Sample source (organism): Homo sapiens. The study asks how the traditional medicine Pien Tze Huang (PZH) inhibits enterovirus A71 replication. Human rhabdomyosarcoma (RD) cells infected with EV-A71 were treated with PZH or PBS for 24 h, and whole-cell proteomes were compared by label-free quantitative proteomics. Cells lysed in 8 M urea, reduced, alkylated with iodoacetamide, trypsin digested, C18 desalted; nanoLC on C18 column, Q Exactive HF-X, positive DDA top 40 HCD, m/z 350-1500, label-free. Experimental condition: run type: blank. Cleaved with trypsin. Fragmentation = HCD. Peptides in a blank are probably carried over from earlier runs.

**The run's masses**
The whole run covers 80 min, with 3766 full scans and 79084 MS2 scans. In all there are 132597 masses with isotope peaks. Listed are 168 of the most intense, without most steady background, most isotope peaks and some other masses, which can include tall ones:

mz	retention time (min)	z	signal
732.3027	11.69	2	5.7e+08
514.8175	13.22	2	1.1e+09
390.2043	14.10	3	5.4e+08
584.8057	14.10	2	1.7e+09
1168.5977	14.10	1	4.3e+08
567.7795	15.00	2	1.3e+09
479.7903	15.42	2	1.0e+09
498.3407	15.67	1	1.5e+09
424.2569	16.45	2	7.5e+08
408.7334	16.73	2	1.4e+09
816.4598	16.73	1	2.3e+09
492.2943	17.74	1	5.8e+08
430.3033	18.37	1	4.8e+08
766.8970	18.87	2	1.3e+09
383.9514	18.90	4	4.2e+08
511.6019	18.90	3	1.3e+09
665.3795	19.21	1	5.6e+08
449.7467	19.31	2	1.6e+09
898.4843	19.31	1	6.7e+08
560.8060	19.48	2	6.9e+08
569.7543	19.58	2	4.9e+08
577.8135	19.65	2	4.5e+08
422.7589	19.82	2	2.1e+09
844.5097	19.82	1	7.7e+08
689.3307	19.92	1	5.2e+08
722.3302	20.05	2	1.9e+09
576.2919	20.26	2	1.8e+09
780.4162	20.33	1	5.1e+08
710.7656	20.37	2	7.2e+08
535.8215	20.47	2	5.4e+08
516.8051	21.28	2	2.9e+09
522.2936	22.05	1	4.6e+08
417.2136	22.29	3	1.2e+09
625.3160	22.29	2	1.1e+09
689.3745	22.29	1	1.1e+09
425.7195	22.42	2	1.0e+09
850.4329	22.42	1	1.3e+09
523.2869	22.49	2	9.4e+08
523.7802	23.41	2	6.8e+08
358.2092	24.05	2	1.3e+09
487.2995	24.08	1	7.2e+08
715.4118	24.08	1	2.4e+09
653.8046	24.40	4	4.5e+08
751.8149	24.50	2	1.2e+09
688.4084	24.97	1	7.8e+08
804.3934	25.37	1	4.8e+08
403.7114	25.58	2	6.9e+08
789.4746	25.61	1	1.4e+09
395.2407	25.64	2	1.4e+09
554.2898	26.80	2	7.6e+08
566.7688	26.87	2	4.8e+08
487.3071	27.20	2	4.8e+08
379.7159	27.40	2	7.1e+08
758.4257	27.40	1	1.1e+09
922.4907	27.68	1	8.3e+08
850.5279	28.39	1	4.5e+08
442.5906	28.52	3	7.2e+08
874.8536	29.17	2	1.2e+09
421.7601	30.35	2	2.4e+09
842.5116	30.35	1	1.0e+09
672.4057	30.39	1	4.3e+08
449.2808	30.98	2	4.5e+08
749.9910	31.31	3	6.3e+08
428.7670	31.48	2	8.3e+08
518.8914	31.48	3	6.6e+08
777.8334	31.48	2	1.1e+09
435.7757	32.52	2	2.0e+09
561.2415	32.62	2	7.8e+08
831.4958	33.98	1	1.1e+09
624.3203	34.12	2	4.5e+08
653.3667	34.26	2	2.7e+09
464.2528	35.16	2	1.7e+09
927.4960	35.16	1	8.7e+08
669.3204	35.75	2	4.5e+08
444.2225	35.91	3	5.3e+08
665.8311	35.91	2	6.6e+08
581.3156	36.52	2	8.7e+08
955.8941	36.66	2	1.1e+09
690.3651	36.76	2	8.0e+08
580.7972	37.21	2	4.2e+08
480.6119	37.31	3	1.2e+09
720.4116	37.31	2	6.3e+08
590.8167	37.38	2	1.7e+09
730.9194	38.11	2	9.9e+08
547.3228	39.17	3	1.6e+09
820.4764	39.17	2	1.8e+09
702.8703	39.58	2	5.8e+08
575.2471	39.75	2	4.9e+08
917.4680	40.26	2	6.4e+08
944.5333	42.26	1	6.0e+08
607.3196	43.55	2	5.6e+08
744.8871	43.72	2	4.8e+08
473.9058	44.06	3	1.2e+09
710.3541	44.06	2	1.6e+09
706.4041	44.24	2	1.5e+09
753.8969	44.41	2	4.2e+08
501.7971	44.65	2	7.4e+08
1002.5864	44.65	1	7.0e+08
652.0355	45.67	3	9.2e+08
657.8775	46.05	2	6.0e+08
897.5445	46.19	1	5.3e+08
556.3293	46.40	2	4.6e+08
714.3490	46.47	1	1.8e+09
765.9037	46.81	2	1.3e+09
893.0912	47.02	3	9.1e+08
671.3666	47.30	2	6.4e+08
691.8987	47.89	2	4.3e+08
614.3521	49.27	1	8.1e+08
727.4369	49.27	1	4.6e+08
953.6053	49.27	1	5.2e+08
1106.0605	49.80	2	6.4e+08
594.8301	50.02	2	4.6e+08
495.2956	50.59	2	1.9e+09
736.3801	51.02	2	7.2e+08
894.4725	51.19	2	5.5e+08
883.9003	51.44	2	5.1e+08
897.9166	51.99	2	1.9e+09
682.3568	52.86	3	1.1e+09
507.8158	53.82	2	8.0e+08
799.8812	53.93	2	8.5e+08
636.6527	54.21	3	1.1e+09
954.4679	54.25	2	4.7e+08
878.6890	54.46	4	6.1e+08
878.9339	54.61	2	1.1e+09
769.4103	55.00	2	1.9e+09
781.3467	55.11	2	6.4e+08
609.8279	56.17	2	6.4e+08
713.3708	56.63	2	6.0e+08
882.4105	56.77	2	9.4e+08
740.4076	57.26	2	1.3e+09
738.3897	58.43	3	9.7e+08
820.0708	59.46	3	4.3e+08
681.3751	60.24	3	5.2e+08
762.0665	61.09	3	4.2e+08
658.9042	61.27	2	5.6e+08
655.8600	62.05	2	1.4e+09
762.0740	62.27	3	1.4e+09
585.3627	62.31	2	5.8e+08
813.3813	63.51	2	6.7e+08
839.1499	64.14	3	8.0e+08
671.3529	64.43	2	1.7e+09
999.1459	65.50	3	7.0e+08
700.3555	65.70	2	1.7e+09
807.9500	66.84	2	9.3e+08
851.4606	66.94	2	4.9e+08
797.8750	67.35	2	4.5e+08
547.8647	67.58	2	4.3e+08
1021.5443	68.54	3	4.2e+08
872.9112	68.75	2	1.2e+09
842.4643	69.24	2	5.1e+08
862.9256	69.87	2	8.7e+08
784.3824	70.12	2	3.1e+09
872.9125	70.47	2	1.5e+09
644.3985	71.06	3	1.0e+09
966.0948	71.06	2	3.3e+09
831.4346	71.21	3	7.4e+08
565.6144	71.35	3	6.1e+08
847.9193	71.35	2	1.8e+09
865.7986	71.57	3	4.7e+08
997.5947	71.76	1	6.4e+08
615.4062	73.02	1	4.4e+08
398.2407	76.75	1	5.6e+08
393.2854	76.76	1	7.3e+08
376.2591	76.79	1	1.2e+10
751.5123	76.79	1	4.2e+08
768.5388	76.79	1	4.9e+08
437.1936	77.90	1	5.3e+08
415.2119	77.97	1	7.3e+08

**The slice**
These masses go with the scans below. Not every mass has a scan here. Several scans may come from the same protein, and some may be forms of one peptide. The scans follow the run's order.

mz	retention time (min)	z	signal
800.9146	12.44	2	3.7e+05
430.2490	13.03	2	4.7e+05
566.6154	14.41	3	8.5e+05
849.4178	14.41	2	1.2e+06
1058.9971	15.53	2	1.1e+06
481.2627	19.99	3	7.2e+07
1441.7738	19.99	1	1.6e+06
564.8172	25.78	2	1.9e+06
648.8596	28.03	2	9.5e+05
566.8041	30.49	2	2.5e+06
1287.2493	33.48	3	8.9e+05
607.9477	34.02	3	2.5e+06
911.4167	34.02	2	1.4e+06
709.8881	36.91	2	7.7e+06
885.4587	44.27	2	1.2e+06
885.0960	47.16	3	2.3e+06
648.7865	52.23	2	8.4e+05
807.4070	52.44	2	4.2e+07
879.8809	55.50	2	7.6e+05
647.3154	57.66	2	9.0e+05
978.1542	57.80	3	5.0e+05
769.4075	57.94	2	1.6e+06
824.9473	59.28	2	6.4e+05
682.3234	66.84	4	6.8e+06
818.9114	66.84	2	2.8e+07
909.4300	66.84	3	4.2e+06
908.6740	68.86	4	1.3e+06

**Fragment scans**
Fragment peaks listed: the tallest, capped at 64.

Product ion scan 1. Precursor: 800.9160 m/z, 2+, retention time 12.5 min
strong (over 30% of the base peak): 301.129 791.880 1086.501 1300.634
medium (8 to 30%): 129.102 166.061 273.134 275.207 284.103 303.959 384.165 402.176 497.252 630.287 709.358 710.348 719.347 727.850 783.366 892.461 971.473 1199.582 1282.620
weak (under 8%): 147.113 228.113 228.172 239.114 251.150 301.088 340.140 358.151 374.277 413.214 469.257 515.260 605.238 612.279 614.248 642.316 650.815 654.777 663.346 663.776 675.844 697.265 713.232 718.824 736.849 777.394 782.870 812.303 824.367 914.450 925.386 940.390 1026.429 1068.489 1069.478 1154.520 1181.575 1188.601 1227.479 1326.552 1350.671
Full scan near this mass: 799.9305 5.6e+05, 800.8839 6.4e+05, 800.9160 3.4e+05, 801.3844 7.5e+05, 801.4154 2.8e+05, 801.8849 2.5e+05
Fragment annotation:
129.102	y1-18
147.113	y1
251.150	b2
413.214	y3
663.346	b12^2
675.844	y12^2
709.358	y6
719.347	b13-17^2
727.850	b13^2
892.461	b8
1188.601	b11
1350.671	y12
Candidates, best first:
1. LHGAIERDPAQHEK: 90%
From: SWI/SNF-related matrix-associated actin-dependent regulator of chromatin subfamily E member 1-related (HMG20B, Q9P0W2)

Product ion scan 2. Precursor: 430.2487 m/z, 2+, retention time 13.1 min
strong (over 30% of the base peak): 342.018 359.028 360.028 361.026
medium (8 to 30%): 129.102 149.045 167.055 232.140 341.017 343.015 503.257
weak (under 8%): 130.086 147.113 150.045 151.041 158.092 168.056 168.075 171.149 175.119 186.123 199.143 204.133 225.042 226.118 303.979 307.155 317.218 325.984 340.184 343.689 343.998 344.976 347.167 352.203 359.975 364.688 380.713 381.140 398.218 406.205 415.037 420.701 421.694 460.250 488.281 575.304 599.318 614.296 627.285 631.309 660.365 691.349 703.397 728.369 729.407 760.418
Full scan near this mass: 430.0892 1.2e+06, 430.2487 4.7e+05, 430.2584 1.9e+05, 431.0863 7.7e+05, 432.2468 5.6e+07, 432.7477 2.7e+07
Fragment annotation:
129.102	a2
130.086	y1-17
147.113	y1
186.123	y2-18
204.133	y2
317.218	y3
343.689	y6-17^2
352.203	y6^2
380.713	y7^2
575.304	y5
703.397	y6
760.418	y7
Candidates, best first:
1. VGKEELGK: 90%
From: Hypoxia up-regulated protein 1 (HYOU1, Q9Y4L1)

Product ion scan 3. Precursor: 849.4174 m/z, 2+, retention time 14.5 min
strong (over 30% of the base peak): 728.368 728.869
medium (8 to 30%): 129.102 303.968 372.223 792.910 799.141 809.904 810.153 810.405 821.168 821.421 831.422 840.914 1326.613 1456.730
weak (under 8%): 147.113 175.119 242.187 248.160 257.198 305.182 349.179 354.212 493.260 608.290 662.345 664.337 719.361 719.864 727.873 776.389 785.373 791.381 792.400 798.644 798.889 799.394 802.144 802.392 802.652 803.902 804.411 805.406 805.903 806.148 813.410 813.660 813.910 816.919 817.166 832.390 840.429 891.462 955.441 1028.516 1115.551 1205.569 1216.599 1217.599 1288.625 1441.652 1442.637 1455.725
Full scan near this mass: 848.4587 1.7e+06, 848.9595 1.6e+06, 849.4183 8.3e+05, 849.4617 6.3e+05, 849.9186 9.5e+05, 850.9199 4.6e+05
Fragment annotation:
129.102	y1-18
147.113	y1
248.160	y2
257.198	b2
354.212	b3-18
372.223	b3
493.260	y5
608.290	y6
785.373	y14^2
840.914	precursor-17^2
1205.569	b10
1326.613	y12
1441.652	y13
Candidates, best first:
1. KKDPETYEVDSGTTK: 90%
From: DNA-directed RNA polymerase I subunit RPA43 (POLR1F, Q3B726)

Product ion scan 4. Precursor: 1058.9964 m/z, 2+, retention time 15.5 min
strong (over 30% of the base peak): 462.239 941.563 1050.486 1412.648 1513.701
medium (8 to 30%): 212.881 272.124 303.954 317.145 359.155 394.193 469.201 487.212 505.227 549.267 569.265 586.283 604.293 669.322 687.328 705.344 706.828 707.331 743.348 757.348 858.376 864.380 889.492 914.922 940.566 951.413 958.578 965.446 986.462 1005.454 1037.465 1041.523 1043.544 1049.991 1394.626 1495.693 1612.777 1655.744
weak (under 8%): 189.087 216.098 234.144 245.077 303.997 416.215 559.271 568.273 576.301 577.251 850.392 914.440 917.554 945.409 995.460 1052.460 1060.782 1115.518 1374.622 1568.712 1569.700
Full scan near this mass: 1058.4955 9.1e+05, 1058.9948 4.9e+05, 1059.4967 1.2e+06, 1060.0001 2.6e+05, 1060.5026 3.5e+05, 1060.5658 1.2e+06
Fragment annotation:
189.087	b2
216.098	internal SQ
234.144	y2
272.124	b3-18
317.145	internal TSQ
359.155	b4-18
416.215	internal TSQV
462.239	y4
487.212	b5-18
505.227	b5
549.267	y5
576.301	a6
586.283	b6-18
604.293	b6
687.328	b7-18
705.344	b7
706.828	y13^2
707.331	b14-18^2
743.348	y7
757.348	y14^2
858.376	y8
914.440	y17^2
986.462	y9
1049.991	precursor-18^2
1050.486	precursor-17^2
1115.518	y10
1374.622	b13
1394.626	y13-18
1412.648	y13
1495.693	y14-18
1513.701	y14
1568.712	b15
1612.777	y15
1655.744	b16
Candidates, best first:
1. STTSQVTPAEEKDGHSPMSK: 99%
From: Microtubule-associated protein 1A (MAP1A, P78559)

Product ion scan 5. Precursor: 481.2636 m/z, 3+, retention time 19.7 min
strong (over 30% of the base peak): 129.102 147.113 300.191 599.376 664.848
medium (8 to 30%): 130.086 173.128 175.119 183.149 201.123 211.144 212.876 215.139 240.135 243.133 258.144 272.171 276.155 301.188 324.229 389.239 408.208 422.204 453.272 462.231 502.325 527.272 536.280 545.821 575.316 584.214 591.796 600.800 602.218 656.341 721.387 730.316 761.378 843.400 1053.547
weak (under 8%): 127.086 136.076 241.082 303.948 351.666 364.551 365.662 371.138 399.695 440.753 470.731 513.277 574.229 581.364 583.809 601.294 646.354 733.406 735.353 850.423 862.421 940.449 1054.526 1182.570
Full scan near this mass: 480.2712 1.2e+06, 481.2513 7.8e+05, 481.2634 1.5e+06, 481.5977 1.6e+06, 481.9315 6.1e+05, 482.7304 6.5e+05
Fragment annotation:
129.102	y1-18
130.086	y1-17
136.076	immonium Y
147.113	y1
240.135	b2-18
258.144	b2
300.191	y5^2
324.229	internal LPI
365.662	b6^2
389.239	y3
422.204	b7^2
453.272	internal LPIE
470.731	b8^2
502.325	y4
527.272	b9^2
581.364	y5-18
583.809	y10-18^2
591.796	b10^2
599.376	y5
721.387	precursor^2
730.316	b6
843.400	b7
940.449	b8
1053.547	b9
1182.570	b10
Candidates, best first:
1. EKYDGHLPIEIK: 99%
From: Nicotinamide phosphoribosyltransferase (NAMPT, P43490)

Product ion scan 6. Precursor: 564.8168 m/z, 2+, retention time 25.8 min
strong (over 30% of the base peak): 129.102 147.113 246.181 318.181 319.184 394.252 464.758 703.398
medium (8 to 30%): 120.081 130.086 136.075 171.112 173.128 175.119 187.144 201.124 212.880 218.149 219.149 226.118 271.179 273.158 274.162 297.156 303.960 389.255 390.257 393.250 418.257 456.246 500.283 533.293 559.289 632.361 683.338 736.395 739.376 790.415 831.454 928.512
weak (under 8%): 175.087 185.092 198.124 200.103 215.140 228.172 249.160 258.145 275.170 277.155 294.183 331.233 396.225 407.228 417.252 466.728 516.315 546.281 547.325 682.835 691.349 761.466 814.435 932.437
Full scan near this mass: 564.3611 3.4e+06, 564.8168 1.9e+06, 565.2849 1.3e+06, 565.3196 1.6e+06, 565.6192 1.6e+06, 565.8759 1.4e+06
Fragment annotation:
129.102	y1-18
130.086	y1-17
147.113	y1
173.128	a2
201.124	b2
218.149	y2
258.145	y5-18^2
297.156	internal PQA
331.233	y3
396.225	internal PQAV
407.228	y8-18^2
456.246	y9-17^2
464.758	y9^2
533.293	y5
632.361	y6
703.398	y7
814.435	y8-17
831.454	y8
928.512	y9
Candidates, best first:
1. LSPQAVN(deam)SIAK: 99%
From: Sorcin (SRI, P30626)

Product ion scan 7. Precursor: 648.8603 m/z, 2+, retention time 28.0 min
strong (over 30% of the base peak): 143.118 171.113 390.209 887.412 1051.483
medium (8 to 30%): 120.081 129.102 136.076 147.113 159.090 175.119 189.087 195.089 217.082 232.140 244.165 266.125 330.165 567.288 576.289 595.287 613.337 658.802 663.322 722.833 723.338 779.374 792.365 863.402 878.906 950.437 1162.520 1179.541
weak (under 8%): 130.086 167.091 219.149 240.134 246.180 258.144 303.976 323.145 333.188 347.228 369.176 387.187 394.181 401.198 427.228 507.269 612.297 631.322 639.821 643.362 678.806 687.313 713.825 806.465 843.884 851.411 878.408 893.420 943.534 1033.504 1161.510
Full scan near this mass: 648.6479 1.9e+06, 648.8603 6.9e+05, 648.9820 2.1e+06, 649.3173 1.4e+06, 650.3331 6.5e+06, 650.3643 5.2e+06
Fragment annotation:
120.081	immonium F
129.102	y1-18
130.086	y1-17
147.113	y1
246.180	y2
347.228	y3
567.288	b12-17^2
613.337	y12^2
806.465	y8
851.411	b9
943.534	y9
Candidates, best first:
1. APGQHGGFVVTVK: 90%
From: SWI/SNF-related matrix-associated actin-dependent regulator of chromatin subfamily E member 1-related (HMG20B, Q9P0W2)

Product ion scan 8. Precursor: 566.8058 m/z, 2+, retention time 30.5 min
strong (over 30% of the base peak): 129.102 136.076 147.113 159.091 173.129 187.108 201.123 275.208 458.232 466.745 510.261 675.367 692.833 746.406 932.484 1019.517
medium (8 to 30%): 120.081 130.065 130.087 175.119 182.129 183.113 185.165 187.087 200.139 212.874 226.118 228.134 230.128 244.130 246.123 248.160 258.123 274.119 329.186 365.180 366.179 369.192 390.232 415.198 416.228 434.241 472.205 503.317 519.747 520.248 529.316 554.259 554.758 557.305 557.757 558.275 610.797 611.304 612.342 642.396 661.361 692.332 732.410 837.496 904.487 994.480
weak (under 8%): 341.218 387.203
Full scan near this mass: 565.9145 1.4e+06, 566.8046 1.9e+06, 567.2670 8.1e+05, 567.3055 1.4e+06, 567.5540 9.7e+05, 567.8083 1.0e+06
Fragment annotation:
129.102	y1-18
130.087	y1-17
147.113	y1
159.091	immonium W
173.129	a2
183.113	b2-18
201.123	b2
230.128	internal WA-28
244.130	internal DK
246.123	internal SW-28
258.123	internal WA
274.119	internal SW
275.208	y2
329.186	y6-18^2
369.192	b3-18
387.203	b3
390.232	y3
466.745	y8^2
503.317	y4
510.261	y9^2
675.367	y6
746.406	y7
932.484	y8
1019.517	y9
Candidates, best first:
1. ISWAGDLDKK: 99%
From: Myelin protein zero-like protein 1 (MPZL1, O95297)

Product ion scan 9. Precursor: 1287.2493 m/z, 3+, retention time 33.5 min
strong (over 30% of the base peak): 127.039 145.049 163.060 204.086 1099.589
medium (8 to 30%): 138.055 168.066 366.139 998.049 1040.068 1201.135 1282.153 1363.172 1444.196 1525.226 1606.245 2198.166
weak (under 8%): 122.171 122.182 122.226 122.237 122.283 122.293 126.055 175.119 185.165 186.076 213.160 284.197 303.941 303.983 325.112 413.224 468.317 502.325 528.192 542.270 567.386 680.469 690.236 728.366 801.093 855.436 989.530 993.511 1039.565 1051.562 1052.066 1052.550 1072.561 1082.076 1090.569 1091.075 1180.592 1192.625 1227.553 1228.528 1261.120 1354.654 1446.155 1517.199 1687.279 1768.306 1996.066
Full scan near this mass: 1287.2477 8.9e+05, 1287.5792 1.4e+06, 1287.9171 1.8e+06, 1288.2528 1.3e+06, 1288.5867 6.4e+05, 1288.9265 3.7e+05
Fragment annotation:
138.055	ox HexNAc fragment
168.066	ox HexNAc-2H2O
175.119	y1
185.165	a2
186.076	ox HexNAc-H2O
204.086	ox HexNAc
213.160	b2
284.197	b3
366.139	ox HexHexNAc
413.224	y3
468.317	b5
528.192	ox Hex2HexNAc
542.270	y4
567.386	b6
680.469	b7
728.366	y6
801.093	Y2^3
998.049	Y0^2
1099.589	Y1^2
1201.135	Y2^2
1282.153	Y3^2
1363.172	Y4^2
1444.196	Y5^2
2198.166	Y1
Candidates, best first:
1. LVALAVIDEKN(HexNAc2Hex9)TSVEHTR: 90%
From: Protein disulfide-isomerase TMX3 (TMX3, Q96JJ7)

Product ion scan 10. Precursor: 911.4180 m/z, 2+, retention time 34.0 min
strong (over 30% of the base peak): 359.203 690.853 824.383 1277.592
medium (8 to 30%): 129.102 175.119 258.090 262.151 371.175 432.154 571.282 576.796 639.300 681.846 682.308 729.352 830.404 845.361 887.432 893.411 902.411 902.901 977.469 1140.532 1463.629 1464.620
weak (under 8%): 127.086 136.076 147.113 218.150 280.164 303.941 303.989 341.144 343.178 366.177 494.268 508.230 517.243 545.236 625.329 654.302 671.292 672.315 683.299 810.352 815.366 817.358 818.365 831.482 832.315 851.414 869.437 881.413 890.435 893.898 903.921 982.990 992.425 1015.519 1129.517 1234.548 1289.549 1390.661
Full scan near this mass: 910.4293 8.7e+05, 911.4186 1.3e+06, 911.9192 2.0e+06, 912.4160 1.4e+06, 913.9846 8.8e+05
Fragment annotation:
136.076	immonium Y
175.119	y1
258.090	internal PC(cam)
262.151	y2
359.203	y3
371.175	internal PC(cam)I
432.154	b4
508.230	internal PC(cam)IH
517.243	a5
545.236	b5
571.282	y5
639.300	y11^2
671.292	internal PC(cam)IHY
729.352	y7
818.365	internal PC(cam)IHYF
824.383	y14^2
830.404	y8
845.361	b7
902.411	precursor-18^2
902.901	precursor-17^2
977.469	y9
992.425	b8
1140.532	y10
1277.592	y11
1463.629	b13
1464.620	b13 iso1
Candidates, best first:
1. SSPC(cam)IHYFTGTPDPSR: 99%
From: Secernin-1 (SCRN1, Q12765)

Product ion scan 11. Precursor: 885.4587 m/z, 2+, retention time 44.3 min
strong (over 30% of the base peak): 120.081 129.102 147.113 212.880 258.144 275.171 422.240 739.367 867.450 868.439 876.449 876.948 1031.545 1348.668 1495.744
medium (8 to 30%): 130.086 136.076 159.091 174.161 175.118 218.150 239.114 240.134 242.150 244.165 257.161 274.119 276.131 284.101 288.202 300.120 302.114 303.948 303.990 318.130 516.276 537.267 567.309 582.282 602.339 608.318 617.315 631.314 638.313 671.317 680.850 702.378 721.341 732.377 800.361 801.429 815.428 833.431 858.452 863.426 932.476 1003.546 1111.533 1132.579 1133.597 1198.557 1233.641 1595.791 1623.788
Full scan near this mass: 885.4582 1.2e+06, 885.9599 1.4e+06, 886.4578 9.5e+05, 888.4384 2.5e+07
Fragment annotation:
120.081	immonium F
129.102	y1-18
130.086	y1-17
147.113	y1
242.150	internal IQ
257.161	y2-18
258.144	y2-17
275.171	y2
300.120	internal TTD-18
318.130	internal TTD
422.240	y3
516.276	b9^2
537.267	y4
602.339	b5
608.318	b11-18^2
638.313	y5
739.367	y6
801.429	b7
876.449	precursor-18^2
876.948	precursor-18^2 iso1
932.476	b8
1003.546	a9
1031.545	b9
1233.641	b11
1348.668	b12
1495.744	b13
1595.791	y14-18
1623.788	b14
Candidates, best first:
1. RFGIQAQMVTTDFQK: 99%
From: Proteasome subunit beta type-3 (PSMB3, P49720)

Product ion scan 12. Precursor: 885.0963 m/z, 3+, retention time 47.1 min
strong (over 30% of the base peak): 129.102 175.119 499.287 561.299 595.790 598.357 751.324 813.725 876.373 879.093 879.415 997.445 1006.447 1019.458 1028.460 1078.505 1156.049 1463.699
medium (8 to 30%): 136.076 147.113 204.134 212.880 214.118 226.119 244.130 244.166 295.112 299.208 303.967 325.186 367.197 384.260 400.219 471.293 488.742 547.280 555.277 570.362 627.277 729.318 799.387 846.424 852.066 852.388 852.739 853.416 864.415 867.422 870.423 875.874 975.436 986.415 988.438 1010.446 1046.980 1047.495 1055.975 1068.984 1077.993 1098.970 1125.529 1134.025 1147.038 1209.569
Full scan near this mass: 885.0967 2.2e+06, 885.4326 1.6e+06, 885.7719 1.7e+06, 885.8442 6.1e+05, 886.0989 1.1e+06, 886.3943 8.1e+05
Fragment annotation:
175.119	y1
244.130	y4-17^2
325.186	b3-18
384.260	internal KGVV
400.219	b4
471.293	a5
499.287	b5
561.299	y5
570.362	a6
595.790	b12^2
598.357	b6
813.725	y24^3
846.424	y8
852.066	y25^3
879.093	precursor-18^3
879.415	precursor-17^3
1019.458	y20-18^2
1028.460	y20^2
1046.980	b21^2
1068.984	y21-18^2
1077.993	y21^2
1147.038	y23-18^2
1156.049	y23^2
1463.699	y14
Candidates, best first:
1. VDKGVVPLAGTDGETTTQGLDGLSER with a calcium ion in place of two protons (+37.947 Da) (unlocalised): 40%
From: Fructose-bisphosphate aldolase C (ALDOC, P09972), if the peptide is right

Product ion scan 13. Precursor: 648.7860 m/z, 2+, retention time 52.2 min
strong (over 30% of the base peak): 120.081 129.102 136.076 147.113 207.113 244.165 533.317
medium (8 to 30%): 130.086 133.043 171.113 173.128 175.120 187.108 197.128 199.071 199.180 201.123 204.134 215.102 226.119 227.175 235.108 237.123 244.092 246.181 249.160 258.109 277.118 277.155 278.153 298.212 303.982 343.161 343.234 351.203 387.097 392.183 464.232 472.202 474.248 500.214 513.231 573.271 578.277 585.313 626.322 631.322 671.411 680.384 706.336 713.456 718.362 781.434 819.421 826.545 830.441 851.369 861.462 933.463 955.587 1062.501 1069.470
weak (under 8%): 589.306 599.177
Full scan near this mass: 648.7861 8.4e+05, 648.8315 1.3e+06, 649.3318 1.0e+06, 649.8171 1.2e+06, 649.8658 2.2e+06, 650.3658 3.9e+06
Fragment annotation:
120.081	immonium F
129.102	y1-18
130.086	y1-17
133.043	immonium C(cam)
147.113	y1
199.071	a2
246.181	y2
387.097	b3
533.317	y5
599.177	b5-18
680.384	y6
781.434	y7
Candidates, best first:
1. (pyro)-QDC(cam)ETFGMVVK: 99%
From: Periphilin-1 (PPHLN1, Q8NEY8)
Probably co-isolated: SFENIQNWMK, 2+, precursor 648.81. Ions: b2 235.108, y2 278.153, y3 464.232, y4 578.277, y5 706.336, y6 819.421, y7 933.463, y8 1062.501

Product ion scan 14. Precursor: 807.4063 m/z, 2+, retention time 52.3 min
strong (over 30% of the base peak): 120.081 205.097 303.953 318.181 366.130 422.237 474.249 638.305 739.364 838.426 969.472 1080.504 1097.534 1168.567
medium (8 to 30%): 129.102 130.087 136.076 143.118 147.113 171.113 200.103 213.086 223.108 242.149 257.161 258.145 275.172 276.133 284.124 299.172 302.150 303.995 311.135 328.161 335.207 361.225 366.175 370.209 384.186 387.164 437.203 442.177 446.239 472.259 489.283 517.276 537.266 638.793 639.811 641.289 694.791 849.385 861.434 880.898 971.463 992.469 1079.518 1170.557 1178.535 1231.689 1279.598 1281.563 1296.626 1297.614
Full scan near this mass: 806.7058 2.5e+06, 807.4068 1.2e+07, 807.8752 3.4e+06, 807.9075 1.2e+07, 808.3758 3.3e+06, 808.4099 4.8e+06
Compared with scan 11, this peptide measures about 156.10 Da lighter. Shared peaks include scan 11's y1, y2, y3, y4 and y6. Shifted by that mass: scan 11's b5 to 446.239 (b4 here).
Fragment annotation:
120.081	immonium F
129.102	y1-18
130.087	y1-17
143.118	internal GI-28
147.113	y1
171.113	internal GI
200.103	internal QA
205.097	b2
242.149	internal IQ
257.161	y2-18
258.145	y2-17
275.172	y2
276.133	internal FQ
299.172	internal GIQ
318.181	b3
328.161	internal QAQ
370.209	internal GIQA
422.237	y3
446.239	b4
489.283	a5
517.276	b5
537.266	y4
639.811	y11-18^2
739.364	y6
838.426	y7
969.472	y8
1079.518	y9-18
1080.504	y9-17
1097.534	y9
1168.567	y10
1279.598	y11-17
1296.626	y11
Candidates, best first:
1. FGIQAQMVTTDFQK: 99%
From: Proteasome subunit beta type-3 (PSMB3, P49720)

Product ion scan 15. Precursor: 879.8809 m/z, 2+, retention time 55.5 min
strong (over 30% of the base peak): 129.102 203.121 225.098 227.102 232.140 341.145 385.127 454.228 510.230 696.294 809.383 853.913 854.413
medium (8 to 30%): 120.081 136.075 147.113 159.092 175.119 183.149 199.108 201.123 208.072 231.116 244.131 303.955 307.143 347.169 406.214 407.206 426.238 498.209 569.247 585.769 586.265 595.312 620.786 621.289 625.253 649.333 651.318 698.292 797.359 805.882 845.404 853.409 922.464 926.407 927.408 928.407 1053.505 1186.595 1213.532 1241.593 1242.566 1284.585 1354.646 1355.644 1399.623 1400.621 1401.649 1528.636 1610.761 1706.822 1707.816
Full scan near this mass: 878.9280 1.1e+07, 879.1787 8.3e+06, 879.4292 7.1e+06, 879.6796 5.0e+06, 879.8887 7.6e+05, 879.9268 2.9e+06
Fragment annotation:
136.075	immonium Y
175.119	y1
203.121	a2
231.116	b2
232.140	y2
347.169	y3
510.230	y4
625.253	y5
696.294	y6
809.383	y7
922.464	y8
1053.505	y9
1213.532	y10
1284.585	y11
1528.636	y13
Candidates, best first:
1. MVEDAC(cam)MLLADYN(deam)GR: 99%
From: Regulation of nuclear pre-mRNA domain-containing protein 1A (RPRD1A, Q96P16)

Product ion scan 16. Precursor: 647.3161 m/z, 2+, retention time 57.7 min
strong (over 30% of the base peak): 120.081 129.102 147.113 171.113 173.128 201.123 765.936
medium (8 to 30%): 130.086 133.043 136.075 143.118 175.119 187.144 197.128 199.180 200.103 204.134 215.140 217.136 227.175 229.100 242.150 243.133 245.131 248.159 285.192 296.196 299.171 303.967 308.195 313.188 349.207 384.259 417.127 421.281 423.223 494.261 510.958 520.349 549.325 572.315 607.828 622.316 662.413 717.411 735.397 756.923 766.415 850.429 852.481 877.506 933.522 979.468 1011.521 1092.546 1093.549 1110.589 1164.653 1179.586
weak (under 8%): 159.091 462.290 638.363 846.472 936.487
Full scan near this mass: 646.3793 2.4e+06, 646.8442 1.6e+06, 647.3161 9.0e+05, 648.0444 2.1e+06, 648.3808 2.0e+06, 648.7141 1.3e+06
Fragment annotation:
129.102	y1-18
130.086	y1-17
133.043	immonium C(cam)
147.113	y1
229.100	a2
248.159	y2
349.207	y3
417.127	b3
462.290	y4
549.325	y5
662.413	y6
877.506	y8
Candidates, best first:
1. C(pyrocam)IC(cam)SQLSLTTK: 40%
From: Secernin-1 (SCRN1, Q12765), if the peptide is right

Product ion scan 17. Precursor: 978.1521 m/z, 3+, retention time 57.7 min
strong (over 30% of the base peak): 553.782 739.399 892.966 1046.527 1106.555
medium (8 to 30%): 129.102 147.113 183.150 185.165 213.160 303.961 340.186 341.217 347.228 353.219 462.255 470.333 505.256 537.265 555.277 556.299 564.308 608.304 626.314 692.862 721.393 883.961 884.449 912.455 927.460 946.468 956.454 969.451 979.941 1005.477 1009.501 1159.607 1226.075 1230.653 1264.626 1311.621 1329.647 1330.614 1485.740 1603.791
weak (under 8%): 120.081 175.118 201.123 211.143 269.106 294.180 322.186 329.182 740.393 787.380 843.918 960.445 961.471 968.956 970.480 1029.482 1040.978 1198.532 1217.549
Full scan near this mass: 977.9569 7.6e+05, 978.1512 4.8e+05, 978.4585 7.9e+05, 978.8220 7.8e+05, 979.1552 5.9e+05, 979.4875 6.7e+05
Fragment annotation:
120.081	immonium F
175.118	y1
269.106	b2
322.186	y2
340.186	internal PIE
505.256	y8^2
553.782	y9^2
556.299	y4
912.455	y7
1009.501	y8
1106.555	y9
1198.532	b12-18
1264.626	y11
1311.621	b13-18
1329.647	b13
1603.791	y14
Candidates, best first:
1. MHAGQLMSVSSSLPIEGTPPPQMPHFR: 90%
From: 3'-5' exoribonuclease 1 (ERI1, Q8IV48)

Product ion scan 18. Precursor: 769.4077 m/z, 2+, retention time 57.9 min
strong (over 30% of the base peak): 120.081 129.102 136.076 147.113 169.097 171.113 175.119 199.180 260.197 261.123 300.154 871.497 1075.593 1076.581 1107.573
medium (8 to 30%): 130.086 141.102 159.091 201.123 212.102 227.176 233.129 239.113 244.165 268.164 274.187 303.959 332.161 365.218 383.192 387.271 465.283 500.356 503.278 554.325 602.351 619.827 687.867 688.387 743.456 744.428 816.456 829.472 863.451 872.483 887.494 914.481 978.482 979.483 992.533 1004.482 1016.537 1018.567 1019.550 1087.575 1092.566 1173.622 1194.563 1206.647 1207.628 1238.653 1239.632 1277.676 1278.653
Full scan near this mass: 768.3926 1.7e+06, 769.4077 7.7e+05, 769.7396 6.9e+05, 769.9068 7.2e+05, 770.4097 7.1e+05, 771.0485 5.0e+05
Fragment annotation:
129.102	y1-18
130.086	y1-17
136.076	immonium Y
147.113	y1
233.129	a2
260.197	y2
261.123	b2
268.164	internal PAV
332.161	b3
383.192	internal PAVD
503.278	y4
602.351	y5
687.867	y12^2
829.472	y7
992.533	y8
1107.573	y9
1206.647	y10
1277.676	y11
Candidates, best first:
1. YPAVDYNLVQDLK: 90%
From: Delta-like protein 1 (DLL1, O00548)

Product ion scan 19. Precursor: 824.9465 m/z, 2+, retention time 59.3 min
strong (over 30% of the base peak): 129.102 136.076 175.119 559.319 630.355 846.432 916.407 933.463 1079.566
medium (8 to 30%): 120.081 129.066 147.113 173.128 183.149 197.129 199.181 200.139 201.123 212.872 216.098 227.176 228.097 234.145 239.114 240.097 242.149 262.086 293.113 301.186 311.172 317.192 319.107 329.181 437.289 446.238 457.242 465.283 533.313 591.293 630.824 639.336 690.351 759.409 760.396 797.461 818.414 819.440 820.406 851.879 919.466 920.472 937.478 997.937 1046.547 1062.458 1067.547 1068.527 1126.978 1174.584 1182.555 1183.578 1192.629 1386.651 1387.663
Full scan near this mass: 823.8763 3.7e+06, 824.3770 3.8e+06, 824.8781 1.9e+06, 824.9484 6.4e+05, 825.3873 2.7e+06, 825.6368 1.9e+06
Fragment annotation:
129.066	b2
129.102	y1-18
136.076	immonium Y
147.113	y1
216.098	b3
301.186	a4
311.172	b4-18
329.181	b4
457.242	b5
819.440	y7
1079.566	y9
Candidates, best first:
1. AGSLQIPYTTEDLIK: 99%
From: Metalloprotease TIKI1 (TRABD2A, Q86V40)
Probably co-isolated: AKVDEFPLC(cam)GHM(ox)VSDEYEQLSSEALEAAR, 4+, precursor 825.14. Ions: y1 175.119, b2 200.139, y3 317.192, y4 446.238, y5 559.319, y6 630.355, b6 690.351, y8 846.432, y9 933.463, y10 1046.547

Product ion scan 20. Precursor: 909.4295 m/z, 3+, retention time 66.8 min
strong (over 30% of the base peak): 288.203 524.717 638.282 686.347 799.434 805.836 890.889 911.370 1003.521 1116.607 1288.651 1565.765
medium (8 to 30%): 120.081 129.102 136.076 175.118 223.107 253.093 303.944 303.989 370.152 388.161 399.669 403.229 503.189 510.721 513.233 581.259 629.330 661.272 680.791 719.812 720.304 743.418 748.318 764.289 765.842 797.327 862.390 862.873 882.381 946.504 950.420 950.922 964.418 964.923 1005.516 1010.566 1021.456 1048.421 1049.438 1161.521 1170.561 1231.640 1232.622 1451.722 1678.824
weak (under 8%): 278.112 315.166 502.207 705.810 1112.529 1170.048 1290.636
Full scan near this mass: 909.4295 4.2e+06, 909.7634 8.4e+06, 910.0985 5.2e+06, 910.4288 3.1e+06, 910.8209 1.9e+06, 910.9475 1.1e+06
Fragment annotation:
120.081	immonium F
136.076	immonium Y
175.118	y1
223.107	a2
253.093	internal HD
278.112	internal NY
288.203	y2
315.166	y5^2
370.152	b3-18
388.161	b3
403.229	y3
503.189	b4
524.717	b8^2
581.259	b9^2
629.330	y5
638.282	b10^2
686.347	y6
719.812	b11^2
748.318	b12^2
764.289	b6
797.327	b13-17^2
799.434	y7
805.836	b13^2
862.390	b14^2
882.381	b15-17^2
890.889	b15^2
911.370	b7
946.504	y8
964.418	b16^2
964.923	b16^2 iso1
1003.521	y9
1048.421	b8
1112.529	y19^2
1116.607	y10
1161.521	b9
1170.048	y20^2
1231.640	y11
1288.651	y12
1451.722	y13
1565.765	y14
1678.824	y15
Candidates, best first:
1. YSHDFNFHINYGDLGFLGPEDLR: 99%
From: Hypoxia up-regulated protein 1 (HYOU1, Q9Y4L1)

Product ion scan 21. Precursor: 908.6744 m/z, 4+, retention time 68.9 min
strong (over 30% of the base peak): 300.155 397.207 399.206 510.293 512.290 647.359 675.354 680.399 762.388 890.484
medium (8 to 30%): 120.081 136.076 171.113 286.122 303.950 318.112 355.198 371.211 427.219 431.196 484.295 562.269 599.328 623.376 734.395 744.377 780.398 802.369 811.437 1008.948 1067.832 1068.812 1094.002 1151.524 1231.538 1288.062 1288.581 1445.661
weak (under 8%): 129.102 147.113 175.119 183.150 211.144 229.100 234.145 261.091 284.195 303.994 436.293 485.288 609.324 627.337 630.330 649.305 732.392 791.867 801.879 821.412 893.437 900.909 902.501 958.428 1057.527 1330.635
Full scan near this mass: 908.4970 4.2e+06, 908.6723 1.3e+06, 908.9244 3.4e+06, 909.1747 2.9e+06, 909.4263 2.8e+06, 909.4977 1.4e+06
Fragment annotation:
120.081	immonium F
129.102	y1-18
147.113	y1
171.113	b2
300.155	b3
431.196	b4
732.392	y7
791.867	y14^2
900.909	y16^2
902.501	y9
958.428	y17^2
1008.948	y18^2
1057.527	b10
1067.832	y29^3
1094.002	b20^2
1151.524	b21^2
1231.538	b22^2
1288.062	y23^2
1330.635	b12
1445.661	b13
Candidates, best first:
1. IGEMPLTDSILC(cam)DGLTDAFHN(deam)C(cam)HMGITAENVAK: 95%
From: Acetyl-CoA acetyltransferase, cytosolic (ACAT2, Q9BWD1)

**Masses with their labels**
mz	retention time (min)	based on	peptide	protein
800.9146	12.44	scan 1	LHGAIERDPAQHEK	HMG20B
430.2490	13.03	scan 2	VGKEELGK	HYOU1
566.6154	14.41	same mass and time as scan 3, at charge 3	KKDPETYEVDSGTTK	POLR1F
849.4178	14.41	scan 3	KKDPETYEVDSGTTK	POLR1F
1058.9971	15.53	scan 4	STTSQVTPAEEKDGHSPMSK	MAP1A
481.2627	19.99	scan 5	EKYDGHLPIEIK	NAMPT
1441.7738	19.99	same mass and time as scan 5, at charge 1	EKYDGHLPIEIK	NAMPT
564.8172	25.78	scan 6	LSPQAVN(deam)SIAK	SRI
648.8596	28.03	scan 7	APGQHGGFVVTVK	HMG20B
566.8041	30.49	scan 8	ISWAGDLDKK	MPZL1
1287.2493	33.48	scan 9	LVALAVIDEKN(HexNAc2Hex9)TSVEHTR	TMX3
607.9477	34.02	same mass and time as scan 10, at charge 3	SSPC(cam)IHYFTGTPDPSR	SCRN1
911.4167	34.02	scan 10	SSPC(cam)IHYFTGTPDPSR	SCRN1
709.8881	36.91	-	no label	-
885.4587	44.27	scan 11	RFGIQAQMVTTDFQK	PSMB3
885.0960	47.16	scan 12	VDKGVVPLAGTDGETTTQGLDGLSER + a calcium ion in place of two protons (+37.947 Da) (site open) (only a guess)	ALDOC, if the peptide is right
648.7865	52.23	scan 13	(pyro)-QDC(cam)ETFGMVVK	PPHLN1
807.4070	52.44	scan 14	FGIQAQMVTTDFQK	PSMB3
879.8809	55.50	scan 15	MVEDAC(cam)MLLADYN(deam)GR	RPRD1A
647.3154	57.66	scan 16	C(pyrocam)IC(cam)SQLSLTTK (only a guess)	SCRN1, if the peptide is right
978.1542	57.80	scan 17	MHAGQLMSVSSSLPIEGTPPPQMPHFR	ERI1
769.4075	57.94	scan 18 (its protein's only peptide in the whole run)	YPAVDYNLVQDLK	DLL1 (rests on one peptide)
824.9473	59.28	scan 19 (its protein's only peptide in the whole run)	AGSLQIPYTTEDLIK	TRABD2A (rests on one peptide)
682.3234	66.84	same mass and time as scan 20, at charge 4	YSHDFNFHINYGDLGFLGPEDLR	HYOU1
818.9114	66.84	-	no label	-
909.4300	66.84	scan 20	YSHDFNFHINYGDLGFLGPEDLR	HYOU1
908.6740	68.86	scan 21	IGEMPLTDSILC(cam)DGLTDAFHN(deam)C(cam)HMGITAENVAK	ACAT2

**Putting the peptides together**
- Scans 1 and 7: 2 peptides of SWI/SNF-related matrix-associated actin-dependent regulator of chromatin subfamily E member 1-related (HMG20B, Q9P0W2). These scans cover residues 19-31 and 287-300 of its 317 residues.
- Scans 2 and 20: 2 peptides of Hypoxia up-regulated protein 1 (HYOU1, Q9Y4L1). These scans cover residues 400-407 and 487-509 of its 999 residues.
- Scans 11 and 14: 2 peptides of Proteasome subunit beta type-3 (PSMB3, P49720). These scans cover residues 27-41 of its 205 residues.